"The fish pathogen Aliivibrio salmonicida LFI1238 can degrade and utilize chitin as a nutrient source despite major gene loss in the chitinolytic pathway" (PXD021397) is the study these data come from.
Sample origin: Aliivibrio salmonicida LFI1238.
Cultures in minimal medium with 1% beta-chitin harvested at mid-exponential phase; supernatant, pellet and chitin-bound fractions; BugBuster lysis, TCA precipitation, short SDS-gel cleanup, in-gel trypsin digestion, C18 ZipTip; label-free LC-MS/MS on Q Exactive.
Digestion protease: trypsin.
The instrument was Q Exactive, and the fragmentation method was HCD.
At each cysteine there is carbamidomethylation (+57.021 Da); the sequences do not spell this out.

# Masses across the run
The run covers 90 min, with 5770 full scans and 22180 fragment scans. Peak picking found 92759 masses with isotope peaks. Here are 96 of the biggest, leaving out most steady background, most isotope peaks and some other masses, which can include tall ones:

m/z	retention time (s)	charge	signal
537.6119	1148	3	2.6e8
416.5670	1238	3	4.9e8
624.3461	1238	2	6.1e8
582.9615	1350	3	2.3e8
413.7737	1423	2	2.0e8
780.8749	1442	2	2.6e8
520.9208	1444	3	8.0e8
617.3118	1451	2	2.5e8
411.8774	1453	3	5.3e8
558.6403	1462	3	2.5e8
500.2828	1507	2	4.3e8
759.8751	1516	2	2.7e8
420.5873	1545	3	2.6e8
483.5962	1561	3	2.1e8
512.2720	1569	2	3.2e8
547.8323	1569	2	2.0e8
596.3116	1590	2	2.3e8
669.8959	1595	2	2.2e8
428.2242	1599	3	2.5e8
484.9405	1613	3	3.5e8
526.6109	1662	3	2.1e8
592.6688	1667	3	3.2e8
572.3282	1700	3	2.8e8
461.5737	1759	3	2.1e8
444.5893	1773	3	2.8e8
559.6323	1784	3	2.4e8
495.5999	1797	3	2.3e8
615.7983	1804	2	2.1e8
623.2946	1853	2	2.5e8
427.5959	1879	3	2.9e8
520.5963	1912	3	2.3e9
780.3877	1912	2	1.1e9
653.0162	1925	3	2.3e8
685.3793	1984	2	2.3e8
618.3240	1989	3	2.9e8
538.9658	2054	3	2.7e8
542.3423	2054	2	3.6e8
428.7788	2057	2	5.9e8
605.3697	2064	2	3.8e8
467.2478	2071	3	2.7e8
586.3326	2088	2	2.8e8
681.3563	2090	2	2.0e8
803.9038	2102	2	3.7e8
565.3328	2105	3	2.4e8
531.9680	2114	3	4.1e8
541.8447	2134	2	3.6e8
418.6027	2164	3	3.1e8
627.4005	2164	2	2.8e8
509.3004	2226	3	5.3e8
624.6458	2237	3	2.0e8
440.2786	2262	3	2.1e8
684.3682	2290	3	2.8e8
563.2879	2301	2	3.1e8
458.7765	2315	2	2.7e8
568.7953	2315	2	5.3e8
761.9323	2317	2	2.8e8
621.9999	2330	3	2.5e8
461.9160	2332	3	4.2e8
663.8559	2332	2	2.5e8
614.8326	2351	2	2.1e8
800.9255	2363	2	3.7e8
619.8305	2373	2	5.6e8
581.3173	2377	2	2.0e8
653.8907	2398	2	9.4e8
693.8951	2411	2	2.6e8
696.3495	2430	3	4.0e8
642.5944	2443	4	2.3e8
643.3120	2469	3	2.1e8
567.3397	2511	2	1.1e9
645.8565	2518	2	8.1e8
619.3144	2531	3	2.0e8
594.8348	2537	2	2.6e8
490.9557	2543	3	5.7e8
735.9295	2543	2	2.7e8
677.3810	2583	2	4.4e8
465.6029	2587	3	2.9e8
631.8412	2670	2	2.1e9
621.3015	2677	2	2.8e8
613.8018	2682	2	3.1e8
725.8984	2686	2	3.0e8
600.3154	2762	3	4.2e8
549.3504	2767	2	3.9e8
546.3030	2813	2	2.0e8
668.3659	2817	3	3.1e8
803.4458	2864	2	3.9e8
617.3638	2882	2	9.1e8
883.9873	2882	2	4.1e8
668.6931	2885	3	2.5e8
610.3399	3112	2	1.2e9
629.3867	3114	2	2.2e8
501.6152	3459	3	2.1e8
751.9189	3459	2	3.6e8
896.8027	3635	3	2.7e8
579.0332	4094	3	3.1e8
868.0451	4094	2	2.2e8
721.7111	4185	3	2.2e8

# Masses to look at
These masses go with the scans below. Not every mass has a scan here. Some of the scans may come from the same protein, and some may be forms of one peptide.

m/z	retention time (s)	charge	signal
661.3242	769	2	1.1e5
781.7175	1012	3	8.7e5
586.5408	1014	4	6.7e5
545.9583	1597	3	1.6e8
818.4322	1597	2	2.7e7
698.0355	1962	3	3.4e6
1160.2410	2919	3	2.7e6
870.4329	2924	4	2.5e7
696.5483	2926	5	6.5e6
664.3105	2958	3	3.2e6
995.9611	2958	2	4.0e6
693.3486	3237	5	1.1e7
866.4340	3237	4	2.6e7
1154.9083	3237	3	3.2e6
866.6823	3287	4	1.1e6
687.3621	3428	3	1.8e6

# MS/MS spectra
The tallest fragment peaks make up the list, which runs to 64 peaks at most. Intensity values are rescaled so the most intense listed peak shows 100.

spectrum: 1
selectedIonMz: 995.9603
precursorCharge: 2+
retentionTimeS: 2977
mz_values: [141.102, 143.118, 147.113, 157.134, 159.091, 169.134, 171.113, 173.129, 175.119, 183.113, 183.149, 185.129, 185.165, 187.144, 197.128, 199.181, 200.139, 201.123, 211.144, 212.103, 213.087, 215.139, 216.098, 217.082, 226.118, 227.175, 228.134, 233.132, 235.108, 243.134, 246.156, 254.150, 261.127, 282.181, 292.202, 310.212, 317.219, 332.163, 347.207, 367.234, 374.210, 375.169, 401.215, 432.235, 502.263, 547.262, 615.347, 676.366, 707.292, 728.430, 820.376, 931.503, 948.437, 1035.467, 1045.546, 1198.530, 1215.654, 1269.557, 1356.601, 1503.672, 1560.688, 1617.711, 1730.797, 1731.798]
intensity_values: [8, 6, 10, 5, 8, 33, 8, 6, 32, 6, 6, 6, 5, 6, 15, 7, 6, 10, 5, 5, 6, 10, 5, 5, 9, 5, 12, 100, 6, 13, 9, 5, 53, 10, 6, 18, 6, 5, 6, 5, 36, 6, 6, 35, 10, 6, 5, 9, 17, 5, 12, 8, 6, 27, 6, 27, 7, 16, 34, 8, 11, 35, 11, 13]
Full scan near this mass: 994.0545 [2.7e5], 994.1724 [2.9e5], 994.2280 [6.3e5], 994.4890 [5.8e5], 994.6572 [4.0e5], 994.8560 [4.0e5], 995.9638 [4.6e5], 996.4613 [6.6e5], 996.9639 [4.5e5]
Annotation:
ion	m/z
a2	233.132
b2	261.127
b3	374.210
y3	432.235
y14	1617.711
y11	1356.601
y1	175.119
y9	1198.530
y8	1035.467
b3-64	310.212
y5	707.292
y10	1269.557
b2-64	197.128
y15+i	1731.798
int. IGG	228.134
y6	820.376
y15	1730.797
y13	1560.688
y2	246.156
y12	1503.672
immonium W	159.091
int. IG	171.113
int. II-28	199.181
y4	547.262
int. FS	235.108
y7	948.437
int. IG-28	143.118
int. SQ	216.098
b4-64	367.234
int. II	227.175
Possible sequences:
1) M[Oxidation]IIGGFSAYSQICDWAR - 0.99

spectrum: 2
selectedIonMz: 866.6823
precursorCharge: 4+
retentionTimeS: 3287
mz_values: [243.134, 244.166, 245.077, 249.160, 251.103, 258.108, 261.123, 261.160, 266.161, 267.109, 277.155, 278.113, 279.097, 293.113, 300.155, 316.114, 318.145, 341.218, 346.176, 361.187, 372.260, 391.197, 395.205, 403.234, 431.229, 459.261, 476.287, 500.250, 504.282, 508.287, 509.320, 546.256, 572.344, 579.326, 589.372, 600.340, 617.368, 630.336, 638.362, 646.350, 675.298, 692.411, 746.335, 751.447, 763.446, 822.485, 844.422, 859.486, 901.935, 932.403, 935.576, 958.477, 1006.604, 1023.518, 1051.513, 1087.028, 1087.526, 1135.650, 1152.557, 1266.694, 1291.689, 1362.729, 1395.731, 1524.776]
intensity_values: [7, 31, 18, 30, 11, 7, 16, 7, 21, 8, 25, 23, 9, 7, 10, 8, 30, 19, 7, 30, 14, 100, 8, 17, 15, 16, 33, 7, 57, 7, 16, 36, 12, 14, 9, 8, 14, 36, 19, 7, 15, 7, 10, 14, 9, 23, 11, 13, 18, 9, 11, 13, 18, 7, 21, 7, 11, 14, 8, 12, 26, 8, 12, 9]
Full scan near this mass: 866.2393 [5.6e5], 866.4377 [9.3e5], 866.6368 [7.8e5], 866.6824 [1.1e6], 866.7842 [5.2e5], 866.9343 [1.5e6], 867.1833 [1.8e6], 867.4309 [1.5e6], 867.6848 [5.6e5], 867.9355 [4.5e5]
Annotation:
ion	m/z
b3	391.197
b4	504.282
int. PYGID	546.256
a4	476.287
y2	244.166
a2	249.160
int. PYG	318.145
b2	277.155
y7	822.485
int. YN	278.113
int. HK	266.161
y18^2	1051.513
y5	638.362
int. NII	341.218
int. DE	245.077
y15^2	901.935
y9	1006.604
y7-17^2	403.234
int. PY	261.123
y4	509.320
int. PYGIDE	675.298
int. IPYG	431.229
y10	1135.650
y6	751.447
b5	617.368
y3	372.260
y16^2	958.477
y11	1266.694
y12	1395.731
int. DY-28	251.103
y19^2+i	1087.526
y14^2	844.422
y8	935.576
int. GQ[Deamidated]I	300.155
y13	1524.776
int. DY	279.097
a5	589.372
int. EH	267.109
int. EHK	395.205
int. DEA	316.114
b5-17	600.340
int. YE	293.113
y19^2	1087.028
int. EAG	258.108
int. Q[Deamidated]I	243.134
int. IEHK	508.287
Possible sequences:
1) LYNIIPYGIDEAGQ[Deamidated]IDYEEMEALAIEHKPK - 0.95

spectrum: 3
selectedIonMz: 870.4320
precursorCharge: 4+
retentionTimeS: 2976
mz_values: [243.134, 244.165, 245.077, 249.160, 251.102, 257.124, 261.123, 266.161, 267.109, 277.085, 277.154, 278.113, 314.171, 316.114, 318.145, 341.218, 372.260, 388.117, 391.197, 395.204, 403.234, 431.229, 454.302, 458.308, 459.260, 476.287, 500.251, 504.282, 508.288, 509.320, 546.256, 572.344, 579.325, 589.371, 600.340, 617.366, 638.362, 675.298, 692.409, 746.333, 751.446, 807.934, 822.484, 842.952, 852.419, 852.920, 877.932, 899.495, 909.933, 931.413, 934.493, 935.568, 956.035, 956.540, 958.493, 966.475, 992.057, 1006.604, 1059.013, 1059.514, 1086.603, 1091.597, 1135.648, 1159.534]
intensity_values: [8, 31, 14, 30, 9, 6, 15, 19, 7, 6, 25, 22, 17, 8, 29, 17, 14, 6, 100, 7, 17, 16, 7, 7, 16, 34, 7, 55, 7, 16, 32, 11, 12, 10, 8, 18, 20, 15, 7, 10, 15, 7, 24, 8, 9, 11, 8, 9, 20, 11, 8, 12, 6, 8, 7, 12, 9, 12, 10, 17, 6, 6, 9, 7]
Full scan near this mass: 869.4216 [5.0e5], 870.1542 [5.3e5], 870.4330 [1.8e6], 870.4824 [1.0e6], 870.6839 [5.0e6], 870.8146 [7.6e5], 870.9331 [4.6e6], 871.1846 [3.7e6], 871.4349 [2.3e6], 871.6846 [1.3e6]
Compared with scan 2, the neutral mass is about 15.00 Da heavier. Shared peaks include scan 2's y3, y4, y5, y6, y7, y8, y9 and y10. Moved by the same mass, divided by the ion's charge: that scan's y18^2 to 1059.013.
Annotation:
ion	m/z
b3	391.197
b4	504.282
a4	476.287
int. PYGID	546.256
y2	244.165
a2	249.160
int. PYG	318.145
b2	277.154
y7	822.484
int. YN	278.113
y15^2	909.933
y5	638.362
int. HK	266.161
b5	617.366
y7-17^2	403.234
y18^2+i	1059.514
int. EAL	314.171
int. NII	341.218
y4	509.320
int. IPYG	431.229
int. PY	261.123
y6	751.446
int. PYGIDE	675.298
int. DE	245.077
y3	372.260
y9	1006.604
y8	935.568
y16^2	966.475
y14^2+i	852.920
a5	589.371
y18^2	1059.013
y14^2	852.419
y10	1135.648
b5-17	600.340
int. IE	243.134
int. DEA	316.114
y15-64^2	877.932
int. IEHK	508.288
int. EH	267.109
int. EHK	395.204
int. EM[Oxidation]	277.085
int. AGQ	257.124
Possible sequences:
1) LYNIIPYGIDEAGQIDYEEM[Oxidation]EALAIEHKPK - 0.99

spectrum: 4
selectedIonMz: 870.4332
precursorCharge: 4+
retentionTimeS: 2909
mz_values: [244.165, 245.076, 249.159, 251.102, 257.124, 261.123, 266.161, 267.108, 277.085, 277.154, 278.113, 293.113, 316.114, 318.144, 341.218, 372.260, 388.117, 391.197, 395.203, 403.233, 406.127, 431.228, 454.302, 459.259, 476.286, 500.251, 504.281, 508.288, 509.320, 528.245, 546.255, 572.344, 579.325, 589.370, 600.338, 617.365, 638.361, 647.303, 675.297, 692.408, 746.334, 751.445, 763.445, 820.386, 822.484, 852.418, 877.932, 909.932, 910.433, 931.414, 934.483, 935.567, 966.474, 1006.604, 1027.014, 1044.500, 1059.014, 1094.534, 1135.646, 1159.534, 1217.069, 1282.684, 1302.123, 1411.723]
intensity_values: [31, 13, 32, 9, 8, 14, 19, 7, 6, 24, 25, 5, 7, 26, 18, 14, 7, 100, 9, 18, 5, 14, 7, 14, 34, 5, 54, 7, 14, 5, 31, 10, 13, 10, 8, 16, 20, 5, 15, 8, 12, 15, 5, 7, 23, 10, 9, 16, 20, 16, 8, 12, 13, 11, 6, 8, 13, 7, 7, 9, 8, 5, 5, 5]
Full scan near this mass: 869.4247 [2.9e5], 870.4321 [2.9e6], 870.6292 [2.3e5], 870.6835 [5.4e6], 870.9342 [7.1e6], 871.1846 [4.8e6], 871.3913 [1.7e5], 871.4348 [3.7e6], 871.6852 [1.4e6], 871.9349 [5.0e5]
Same precursor as scan 3. Recurring here: scan 3's y7, y8, y9, y10, y14^2, y15^2, y16^2 and y18^2.
Annotation:
ion	m/z
b3	391.197
b4	504.281
a4	476.286
a2	249.159
y2	244.165
int. PYGID	546.255
int. PYG	318.144
int. YN	278.113
b2	277.154
y7	822.484
y15^2+i	910.433
y5	638.361
int. HK	266.161
y7-17^2	403.233
int. NII	341.218
b5	617.365
y15^2	909.932
int. PYGIDE	675.297
y6	751.445
y3	372.260
int. IPYG	431.228
int. PY	261.123
y4	509.320
int. DE	245.076
y16^2	966.474
y18^2	1059.014
y8	935.567
y9	1006.604
y14^2	852.418
a5	589.370
y15-64^2	877.932
int. EHK	395.203
b5-17	600.338
int. AGQ	257.124
y10	1135.646
int. DEA	316.114
int. IEHK	508.288
int. EH	267.108
y19^2	1094.534
int. EEM[Oxidation]-18	388.117
int. EM[Oxidation]	277.085
y18-64^2	1027.014
y12	1411.723
y11	1282.684
int. EEM[Oxidation]	406.127
int. YE	293.113
Possible sequences:
1) LYNIIPYGIDEAGQIDYEEM[Oxidation]EALAIEHKPK - 0.99

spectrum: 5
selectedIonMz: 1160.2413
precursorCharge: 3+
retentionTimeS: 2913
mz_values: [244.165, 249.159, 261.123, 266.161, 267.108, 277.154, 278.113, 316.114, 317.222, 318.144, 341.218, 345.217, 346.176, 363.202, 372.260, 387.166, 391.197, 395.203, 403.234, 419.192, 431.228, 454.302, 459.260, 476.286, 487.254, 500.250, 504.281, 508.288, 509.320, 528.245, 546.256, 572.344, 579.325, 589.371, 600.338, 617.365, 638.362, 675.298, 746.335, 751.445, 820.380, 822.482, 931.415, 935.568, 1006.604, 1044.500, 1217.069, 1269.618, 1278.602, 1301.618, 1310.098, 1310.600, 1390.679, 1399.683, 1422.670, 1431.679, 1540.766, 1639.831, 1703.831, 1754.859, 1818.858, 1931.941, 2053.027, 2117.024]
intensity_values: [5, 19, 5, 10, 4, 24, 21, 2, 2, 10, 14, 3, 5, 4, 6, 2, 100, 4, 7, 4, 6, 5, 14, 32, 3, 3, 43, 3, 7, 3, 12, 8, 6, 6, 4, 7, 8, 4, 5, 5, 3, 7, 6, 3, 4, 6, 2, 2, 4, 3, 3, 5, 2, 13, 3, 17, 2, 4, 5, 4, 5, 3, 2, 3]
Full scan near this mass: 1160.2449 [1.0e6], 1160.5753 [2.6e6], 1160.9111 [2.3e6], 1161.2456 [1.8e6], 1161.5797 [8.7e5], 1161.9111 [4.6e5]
Same neutral mass as scan 4, in a different charge state and at about the same time. The peaks in common include that scan's y2, y3, y4, y5, y6, y7, y8 and y9.
Annotation:
ion	m/z
b3	391.197
b4	504.281
a4	476.286
b2	277.154
int. YN	278.113
a2	249.159
y25^2	1431.679
int. NII	341.218
y25-64^2	1399.683
int. PYGID	546.256
int. PYG	318.144
int. HK	266.161
y5	638.362
y7	822.482
y4	509.320
b5	617.365
y7-17^2	403.234
y3	372.260
a5	589.371
int. IPYG	431.228
int. PY	261.123
y2	244.165
y15	1818.858
y14	1703.831
y6	751.445
b5-17	600.338
a3	363.202
int. EHK	395.203
int. EH	267.108
y15-64	1754.859
y9	1006.604
int. PYGIDE	675.298
y14-64	1639.831
y8	935.568
int. IEHK	508.288
b4-17	487.254
y18	2117.024
y23^2	1301.618
y16	1931.941
y25-18^2	1422.670
y13	1540.766
int. DEA	316.114
y18-64	2053.027
y23-64^2	1269.618
Possible sequences:
1) LYNIIPYGIDEAGQIDYEEM[Oxidation]EALAIEHKPK - 0.99

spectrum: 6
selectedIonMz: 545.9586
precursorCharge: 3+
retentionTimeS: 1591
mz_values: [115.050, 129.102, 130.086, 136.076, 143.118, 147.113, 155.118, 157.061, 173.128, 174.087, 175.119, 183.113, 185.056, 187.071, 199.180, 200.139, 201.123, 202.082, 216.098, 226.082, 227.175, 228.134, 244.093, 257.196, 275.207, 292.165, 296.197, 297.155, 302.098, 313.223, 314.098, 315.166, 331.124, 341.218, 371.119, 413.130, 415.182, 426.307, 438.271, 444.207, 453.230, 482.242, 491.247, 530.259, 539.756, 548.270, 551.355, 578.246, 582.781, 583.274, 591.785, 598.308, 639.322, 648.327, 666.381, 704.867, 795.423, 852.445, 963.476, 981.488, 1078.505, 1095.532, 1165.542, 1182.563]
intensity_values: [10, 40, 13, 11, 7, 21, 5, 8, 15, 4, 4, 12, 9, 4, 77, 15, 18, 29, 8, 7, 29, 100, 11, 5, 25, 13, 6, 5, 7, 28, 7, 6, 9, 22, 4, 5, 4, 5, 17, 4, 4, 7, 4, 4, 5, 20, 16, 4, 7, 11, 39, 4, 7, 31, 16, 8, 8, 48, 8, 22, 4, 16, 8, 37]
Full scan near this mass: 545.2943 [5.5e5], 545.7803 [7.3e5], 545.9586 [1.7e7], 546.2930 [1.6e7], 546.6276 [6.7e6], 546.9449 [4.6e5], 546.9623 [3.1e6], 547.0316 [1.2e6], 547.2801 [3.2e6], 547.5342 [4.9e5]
Annotation:
ion	m/z
b3	228.134
int. LI-28	199.180
y7	852.445
y1-18	129.102
y10^2	591.785
y10	1182.563
y11^2	648.327
int. SN	202.082
int. LI	227.175
a4	313.223
y2	275.207
y8	981.488
b4	341.218
y1	147.113
y9^2	548.270
int. LS	201.123
y3	438.271
y4	551.355
y9	1095.532
y5	666.381
int. LS-28	173.128
a3	200.139
int. YK	292.165
y1-17	130.086
int. LS-18	183.113
y10-17^2	583.274
int. NE	244.093
immonium Y	136.076
b2	115.050
int. SNE	331.124
y8-18	963.476
int. NE-28	216.098
y6	795.423
y12^2	704.867
y10-17	1165.542
y8-18^2	482.242
y11-18^2	639.322
y10-18^2	582.781
int. GED	302.098
int. NE-18	226.082
int. LSN	315.166
int. LSN-18	297.155
y9-17^2	539.756
y2-18	257.196
int. GEDL	415.182
y8^2	491.247
int. LSNE	444.207
int. EG	187.071
y9-17	1078.505
int. SN-28	174.087
Possible sequences:
1) GGLILSNEGEDLYKK - 0.99

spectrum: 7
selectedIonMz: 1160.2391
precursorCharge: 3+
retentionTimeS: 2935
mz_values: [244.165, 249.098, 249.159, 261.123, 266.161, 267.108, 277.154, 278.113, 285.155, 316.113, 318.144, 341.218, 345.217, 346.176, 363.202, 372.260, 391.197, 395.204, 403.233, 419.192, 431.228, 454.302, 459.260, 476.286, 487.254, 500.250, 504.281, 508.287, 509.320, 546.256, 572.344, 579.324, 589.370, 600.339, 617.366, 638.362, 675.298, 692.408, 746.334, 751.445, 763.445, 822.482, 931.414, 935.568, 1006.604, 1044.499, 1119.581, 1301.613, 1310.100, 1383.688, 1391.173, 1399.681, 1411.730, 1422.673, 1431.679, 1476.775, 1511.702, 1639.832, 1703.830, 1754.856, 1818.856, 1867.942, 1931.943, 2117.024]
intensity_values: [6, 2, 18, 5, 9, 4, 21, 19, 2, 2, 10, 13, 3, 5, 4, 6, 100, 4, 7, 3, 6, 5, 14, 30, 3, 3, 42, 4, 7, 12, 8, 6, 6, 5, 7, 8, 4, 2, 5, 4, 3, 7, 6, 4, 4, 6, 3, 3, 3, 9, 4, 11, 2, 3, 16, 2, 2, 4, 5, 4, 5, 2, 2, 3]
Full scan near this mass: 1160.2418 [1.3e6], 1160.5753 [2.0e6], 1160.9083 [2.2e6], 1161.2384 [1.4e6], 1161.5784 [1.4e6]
Same neutral mass as scan 3, at another charge. Recurring here: scan 3's y2, y3, y4, y5, y6, y7, y8 and y9.
Annotation:
ion	m/z
b3	391.197
b4	504.281
a4	476.286
b2	277.154
int. YN	278.113
a2	249.159
y25^2	1431.679
int. NII	341.218
int. PYGID	546.256
y25-64^2	1399.681
int. PYG	318.144
int. HK	266.161
y5	638.362
y4	509.320
y7	822.482
y7-17^2	403.233
b5	617.366
int. IPYG	431.228
y3	372.260
a5	589.370
y2	244.165
int. PY	261.123
y14	1703.830
y15	1818.856
b5-17	600.339
y6	751.445
int. EHK	395.204
y14-64	1639.832
a3	363.202
y15-64	1754.856
y9	1006.604
int. IEHK	508.287
int. EH	267.108
int. PYGIDE	675.298
y8	935.568
b4-17	487.254
y23^2	1301.613
y18	2117.024
y25-18^2	1422.673
int. EH-18	249.098
y16	1931.943
y12	1411.730
y16-64	1867.942
y13-64	1476.775
int. DEA	316.113
Possible sequences:
1) LYNIIPYGIDEAGQIDYEEM[Oxidation]EALAIEHKPK - 0.99

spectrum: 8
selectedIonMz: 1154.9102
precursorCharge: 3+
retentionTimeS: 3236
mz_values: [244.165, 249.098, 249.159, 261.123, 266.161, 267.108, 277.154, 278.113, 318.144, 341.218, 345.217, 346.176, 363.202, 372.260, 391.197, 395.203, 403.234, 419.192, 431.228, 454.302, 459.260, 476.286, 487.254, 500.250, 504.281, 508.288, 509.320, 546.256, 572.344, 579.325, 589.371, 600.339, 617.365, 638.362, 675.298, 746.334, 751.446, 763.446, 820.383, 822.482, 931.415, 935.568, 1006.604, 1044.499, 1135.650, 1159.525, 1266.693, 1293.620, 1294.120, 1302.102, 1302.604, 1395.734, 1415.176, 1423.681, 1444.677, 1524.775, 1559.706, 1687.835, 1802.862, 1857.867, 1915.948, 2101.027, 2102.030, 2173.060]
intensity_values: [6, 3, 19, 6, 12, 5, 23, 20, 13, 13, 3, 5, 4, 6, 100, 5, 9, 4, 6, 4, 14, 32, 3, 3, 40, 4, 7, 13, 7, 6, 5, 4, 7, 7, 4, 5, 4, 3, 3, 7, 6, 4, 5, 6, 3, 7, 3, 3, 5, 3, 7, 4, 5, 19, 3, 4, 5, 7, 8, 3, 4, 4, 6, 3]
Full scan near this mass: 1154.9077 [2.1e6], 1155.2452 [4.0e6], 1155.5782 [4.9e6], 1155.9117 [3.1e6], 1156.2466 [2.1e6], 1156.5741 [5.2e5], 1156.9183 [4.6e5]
Compared with scan 2, this peptide measures about 0.99 Da lighter. Shared peaks include that scan's y6, y7, y8, y9, y10, y11, y12 and y13.
Annotation:
ion	m/z
b3	391.197
b4	504.281
a4	476.286
b2	277.154
int. YN	278.113
y25^2	1423.681
a2	249.159
int. PYGID	546.256
int. PYG	318.144
int. NII	341.218
int. HK	266.161
y7-17^2	403.234
y15	1802.862
y7	822.482
y5	638.362
y4	509.320
y14	1687.835
b5	617.365
int. IPYG	431.228
y2	244.165
y3	372.260
int. PY	261.123
y18+i	2102.030
y23^2+i	1294.120
y9	1006.604
a5	589.371
y25-17^2	1415.176
int. EHK	395.203
int. EH	267.108
a3	363.202
y6	751.446
y16	1915.948
b5-17	600.339
int. IEHK	508.288
y18	2101.027
y13	1524.775
int. PYGIDE	675.298
y8	935.568
y12	1395.734
int. EH-18	249.098
b4-17	487.254
y11	1266.693
y10	1135.650
y23^2	1293.620
Possible sequences:
1) LYNIIPYGIDEAGQIDYEEMEALAIEHKPK - 0.99

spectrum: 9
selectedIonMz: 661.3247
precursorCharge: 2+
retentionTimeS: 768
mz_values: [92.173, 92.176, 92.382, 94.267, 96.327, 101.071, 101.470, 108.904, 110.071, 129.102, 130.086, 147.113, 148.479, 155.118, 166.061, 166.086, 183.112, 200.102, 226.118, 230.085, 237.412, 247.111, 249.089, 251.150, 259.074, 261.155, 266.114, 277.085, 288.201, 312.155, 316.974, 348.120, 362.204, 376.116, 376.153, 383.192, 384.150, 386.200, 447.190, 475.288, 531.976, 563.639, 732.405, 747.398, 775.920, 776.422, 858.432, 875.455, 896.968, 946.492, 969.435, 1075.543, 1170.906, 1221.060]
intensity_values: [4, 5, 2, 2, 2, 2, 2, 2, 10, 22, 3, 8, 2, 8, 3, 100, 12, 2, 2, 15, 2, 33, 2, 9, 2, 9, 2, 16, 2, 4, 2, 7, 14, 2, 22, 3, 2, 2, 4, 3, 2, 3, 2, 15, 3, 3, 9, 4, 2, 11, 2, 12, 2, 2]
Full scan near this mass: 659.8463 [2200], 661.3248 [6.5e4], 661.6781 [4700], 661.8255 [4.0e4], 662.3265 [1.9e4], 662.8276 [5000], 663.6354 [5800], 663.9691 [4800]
Annotation:
ion	m/z
b2	247.111
b3	376.153
y1-18	129.102
y7	747.398
y3	362.204
b2-64	183.112
y10	1075.543
y9	946.492
y2	261.155
y8-17	858.432
y1	147.113
int. M[Oxidation]EA	348.120
y8	875.455
b4	447.190
b3-64	312.155
y4	475.288
y1-17	130.086
b4-64	383.192
immonium Q	101.071
int. GSQL	386.200
Possible sequences:
1) VM[Oxidation]EAQGSQLTNK - 0.99

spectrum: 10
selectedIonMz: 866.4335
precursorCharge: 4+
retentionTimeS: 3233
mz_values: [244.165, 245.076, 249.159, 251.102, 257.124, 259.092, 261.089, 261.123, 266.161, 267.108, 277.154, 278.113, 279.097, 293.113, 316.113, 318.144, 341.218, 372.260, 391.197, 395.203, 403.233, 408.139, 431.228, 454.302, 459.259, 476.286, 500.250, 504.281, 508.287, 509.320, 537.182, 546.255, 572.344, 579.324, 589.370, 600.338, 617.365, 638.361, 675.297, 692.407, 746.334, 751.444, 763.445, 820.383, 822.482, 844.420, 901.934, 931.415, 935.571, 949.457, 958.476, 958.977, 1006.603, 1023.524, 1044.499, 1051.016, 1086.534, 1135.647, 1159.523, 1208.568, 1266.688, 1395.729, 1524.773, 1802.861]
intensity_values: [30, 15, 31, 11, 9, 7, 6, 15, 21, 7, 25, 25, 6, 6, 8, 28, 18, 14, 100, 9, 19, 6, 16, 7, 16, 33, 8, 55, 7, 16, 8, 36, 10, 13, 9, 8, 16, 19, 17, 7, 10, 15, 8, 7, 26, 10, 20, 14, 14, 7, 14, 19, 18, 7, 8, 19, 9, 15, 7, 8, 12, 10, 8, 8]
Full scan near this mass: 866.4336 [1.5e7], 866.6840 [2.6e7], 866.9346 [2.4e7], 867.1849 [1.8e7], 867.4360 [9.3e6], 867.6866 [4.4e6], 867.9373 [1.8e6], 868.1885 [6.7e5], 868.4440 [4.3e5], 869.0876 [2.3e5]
The same neutral mass as scan 8, in a different charge state and at about the same time. Shared peaks include that scan's y7, y8, y9, y10, y11, y12, y13 and y15.
Annotation:
ion	m/z
b3	391.197
b4	504.281
int. PYGID	546.255
a4	476.286
a2	249.159
y2	244.165
int. PYG	318.144
y7	822.482
int. YN	278.113
b2	277.154
int. HK	266.161
y15^2	901.934
y16^2+i	958.977
y18^2	1051.016
y5	638.361
y7-17^2	403.233
y9	1006.603
int. NII	341.218
int. PYGIDE	675.297
b5	617.365
y4	509.320
int. IPYG	431.228
y6	751.444
int. DE	245.076
y10	1135.647
int. PY	261.123
y16^2	958.476
y3	372.260
y8	935.571
y11	1266.688
int. DY-28	251.102
y12	1395.729
y14^2	844.420
a5	589.370
y19^2	1086.534
int. AGQ	257.124
int. EHK	395.203
int. DEA	316.113
y21^2	1208.568
b5-17	600.338
y15	1802.861
y13	1524.773
int. DYEE	537.182
y25^3	949.457
int. EH	267.108
int. IEHK	508.287
int. EE	259.092
int. DY	279.097
int. YE	293.113
int. DYE	408.139
int. EM	261.089
Possible sequences:
1) LYNIIPYGIDEAGQIDYEEMEALAIEHKPK - 0.99

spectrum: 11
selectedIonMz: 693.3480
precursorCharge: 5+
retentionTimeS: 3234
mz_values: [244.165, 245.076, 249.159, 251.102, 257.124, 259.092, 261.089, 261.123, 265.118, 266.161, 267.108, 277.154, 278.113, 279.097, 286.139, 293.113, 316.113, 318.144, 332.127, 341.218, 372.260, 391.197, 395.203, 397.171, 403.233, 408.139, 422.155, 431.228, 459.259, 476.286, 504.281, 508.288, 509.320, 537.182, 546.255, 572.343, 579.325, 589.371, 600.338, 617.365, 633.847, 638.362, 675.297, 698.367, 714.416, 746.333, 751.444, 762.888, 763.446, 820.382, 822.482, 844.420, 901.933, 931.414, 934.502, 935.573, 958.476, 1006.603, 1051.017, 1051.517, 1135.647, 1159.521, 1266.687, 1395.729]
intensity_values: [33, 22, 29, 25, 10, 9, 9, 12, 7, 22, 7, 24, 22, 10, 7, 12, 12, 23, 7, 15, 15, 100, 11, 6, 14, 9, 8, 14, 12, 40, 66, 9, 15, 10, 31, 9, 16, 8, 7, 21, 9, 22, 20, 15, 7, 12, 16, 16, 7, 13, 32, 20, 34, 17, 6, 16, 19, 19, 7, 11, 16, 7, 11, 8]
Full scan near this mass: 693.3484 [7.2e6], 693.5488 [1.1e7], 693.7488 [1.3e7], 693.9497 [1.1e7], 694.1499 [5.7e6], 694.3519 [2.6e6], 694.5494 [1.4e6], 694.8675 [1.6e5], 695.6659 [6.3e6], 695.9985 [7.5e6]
The same neutral mass as scan 10, at another charge and at about the same time. Recurring here: that scan's y9, y10, y11, y12, y14^2, y15^2, y16^2 and y18^2.
Annotation:
ion	m/z
b3	391.197
b4	504.281
a4	476.286
y15^2	901.933
y2	244.165
y7	822.482
int. PYGID	546.255
a2	249.159
int. DY-28	251.102
b2	277.154
int. PYG	318.144
int. DE	245.076
int. YN	278.113
int. HK	266.161
y5	638.362
b5	617.365
int. PYGIDE	675.297
y14^2	844.420
y16^2	958.476
y9	1006.603
y8	935.573
y6	751.444
y13^2	762.888
y10	1135.647
y3	372.260
y4	509.320
int. NII	341.218
y12^2	698.367
y7-17^2	403.233
int. IPYG	431.228
int. PY	261.123
int. YE	293.113
int. DEA	316.113
y18^2+i	1051.517
y11	1266.687
int. EHK	395.203
int. AGQ	257.124
int. DY	279.097
int. DYEE	537.182
int. EE	259.092
int. EM	261.089
int. IEHK	508.288
int. DYE	408.139
y11^2	633.847
a5	589.371
y12	1395.729
int. YEE	422.155
b5-17	600.338
y18^2	1051.017
int. MEA	332.127
int. YE-28	265.118
int. EH	267.108
b6	714.416
int. GID	286.139
b8	934.502
Possible sequences:
1) LYNIIPYGIDEAGQIDYEEMEALAIEHKPK - 0.99

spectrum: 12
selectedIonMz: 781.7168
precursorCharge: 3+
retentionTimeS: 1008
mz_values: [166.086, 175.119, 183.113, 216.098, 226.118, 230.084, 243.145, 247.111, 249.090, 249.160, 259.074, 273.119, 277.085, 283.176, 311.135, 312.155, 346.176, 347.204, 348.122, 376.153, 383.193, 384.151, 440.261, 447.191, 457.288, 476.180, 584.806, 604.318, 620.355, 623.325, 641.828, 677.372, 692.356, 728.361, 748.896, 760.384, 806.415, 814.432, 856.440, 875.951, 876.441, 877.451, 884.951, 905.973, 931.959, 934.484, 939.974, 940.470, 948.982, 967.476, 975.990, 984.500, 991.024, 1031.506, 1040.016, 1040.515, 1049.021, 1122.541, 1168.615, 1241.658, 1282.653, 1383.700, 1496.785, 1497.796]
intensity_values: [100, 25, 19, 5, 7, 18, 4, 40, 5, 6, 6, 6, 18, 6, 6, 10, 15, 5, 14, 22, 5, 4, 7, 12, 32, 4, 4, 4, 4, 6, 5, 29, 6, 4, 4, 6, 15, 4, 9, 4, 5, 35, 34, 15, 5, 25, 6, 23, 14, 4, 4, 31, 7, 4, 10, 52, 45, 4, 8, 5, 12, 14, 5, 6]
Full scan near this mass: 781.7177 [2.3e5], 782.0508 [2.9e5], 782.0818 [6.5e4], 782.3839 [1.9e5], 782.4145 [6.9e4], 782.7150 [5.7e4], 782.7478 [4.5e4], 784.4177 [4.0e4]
Relative to scan 9, this peptide measures about 1021.49 Da heavier. Recurring here: scan 9's b2, b3 and b4. Moved by the same mass: scan 9's y1 to 1168.615 (y10 here), y2 to 1282.653 (y11 here), y3 to 1383.700 (y12 here), y4 to 1496.785 (y13 here).
Annotation:
ion	m/z
y9	1040.515
y19^2	1049.021
b2	247.111
y8	877.451
y16^2	884.951
y4	457.288
y18^2	984.500
y6	677.372
y1	175.119
y17-17^2	940.470
b3	376.153
b2-64	183.113
int. M[Oxidation]E	277.085
y7	806.415
y17^2	948.982
y12	1383.700
int. M[Oxidation]EA	348.122
b4	447.191
y11	1282.653
b3-64	312.155
y19-18^2	1040.016
y15^2	856.440
y10	1168.615
y4-17	440.261
y12^2	692.356
precursor-64^3	760.384
int. PGK	283.176
int. M[Oxidation]E-18	259.074
y17-18^2	939.974
y13+i	1497.796
int. QGS	273.119
y13	1496.785
int. SQ	216.098
y16-17^2	876.441
b4-64	383.193
int. M[Oxidation]E-28	249.090
y11^2	641.828
y18-17^2	975.990
int. NK	243.145
y5	620.355
y20^2	1122.541
y10^2	584.806
int. M[Oxidation]EAQ	476.180
y13^2	748.896
y16-18^2	875.951
Possible sequences:
1) VM[Oxidation]EAQGSQLTNKYAEGYPGKR - 0.99

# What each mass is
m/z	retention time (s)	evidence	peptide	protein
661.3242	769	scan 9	VM[Oxidation]EAQGSQLTNK	glyA
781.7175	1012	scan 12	VM[Oxidation]EAQGSQLTNKYAEGYPGKR	glyA
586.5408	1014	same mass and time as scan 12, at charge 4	VM[Oxidation]EAQGSQLTNKYAEGYPGKR	glyA
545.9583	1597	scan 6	GGLILSNEGEDLYKK	glyA
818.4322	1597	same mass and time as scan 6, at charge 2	GGLILSNEGEDLYKK	glyA
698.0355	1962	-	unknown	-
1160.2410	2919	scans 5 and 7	LYNIIPYGIDEAGQIDYEEM[Oxidation]EALAIEHKPK	glyA
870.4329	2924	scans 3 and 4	LYNIIPYGIDEAGQIDYEEM[Oxidation]EALAIEHKPK	glyA
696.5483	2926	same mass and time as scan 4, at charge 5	LYNIIPYGIDEAGQIDYEEM[Oxidation]EALAIEHKPK	glyA
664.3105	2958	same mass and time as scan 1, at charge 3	M[Oxidation]IIGGFSAYSQICDWAR	glyA
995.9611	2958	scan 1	M[Oxidation]IIGGFSAYSQICDWAR	glyA
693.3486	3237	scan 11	LYNIIPYGIDEAGQIDYEEMEALAIEHKPK	glyA
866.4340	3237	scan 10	LYNIIPYGIDEAGQIDYEEMEALAIEHKPK	glyA
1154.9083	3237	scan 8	LYNIIPYGIDEAGQIDYEEMEALAIEHKPK	glyA
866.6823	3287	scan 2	LYNIIPYGIDEAGQ[Deamidated]IDYEEMEALAIEHKPK	glyA
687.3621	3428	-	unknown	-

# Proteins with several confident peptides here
- Scans 1, 2, 3, 4, 5, 6, 7, 8, 9, 10, 11 and 12: 5 peptides of Serine hydroxymethyltransferase (glyA, B6EHX0). These scans cover residues 43-63, 139-185 and 236-250 of its 416 residues.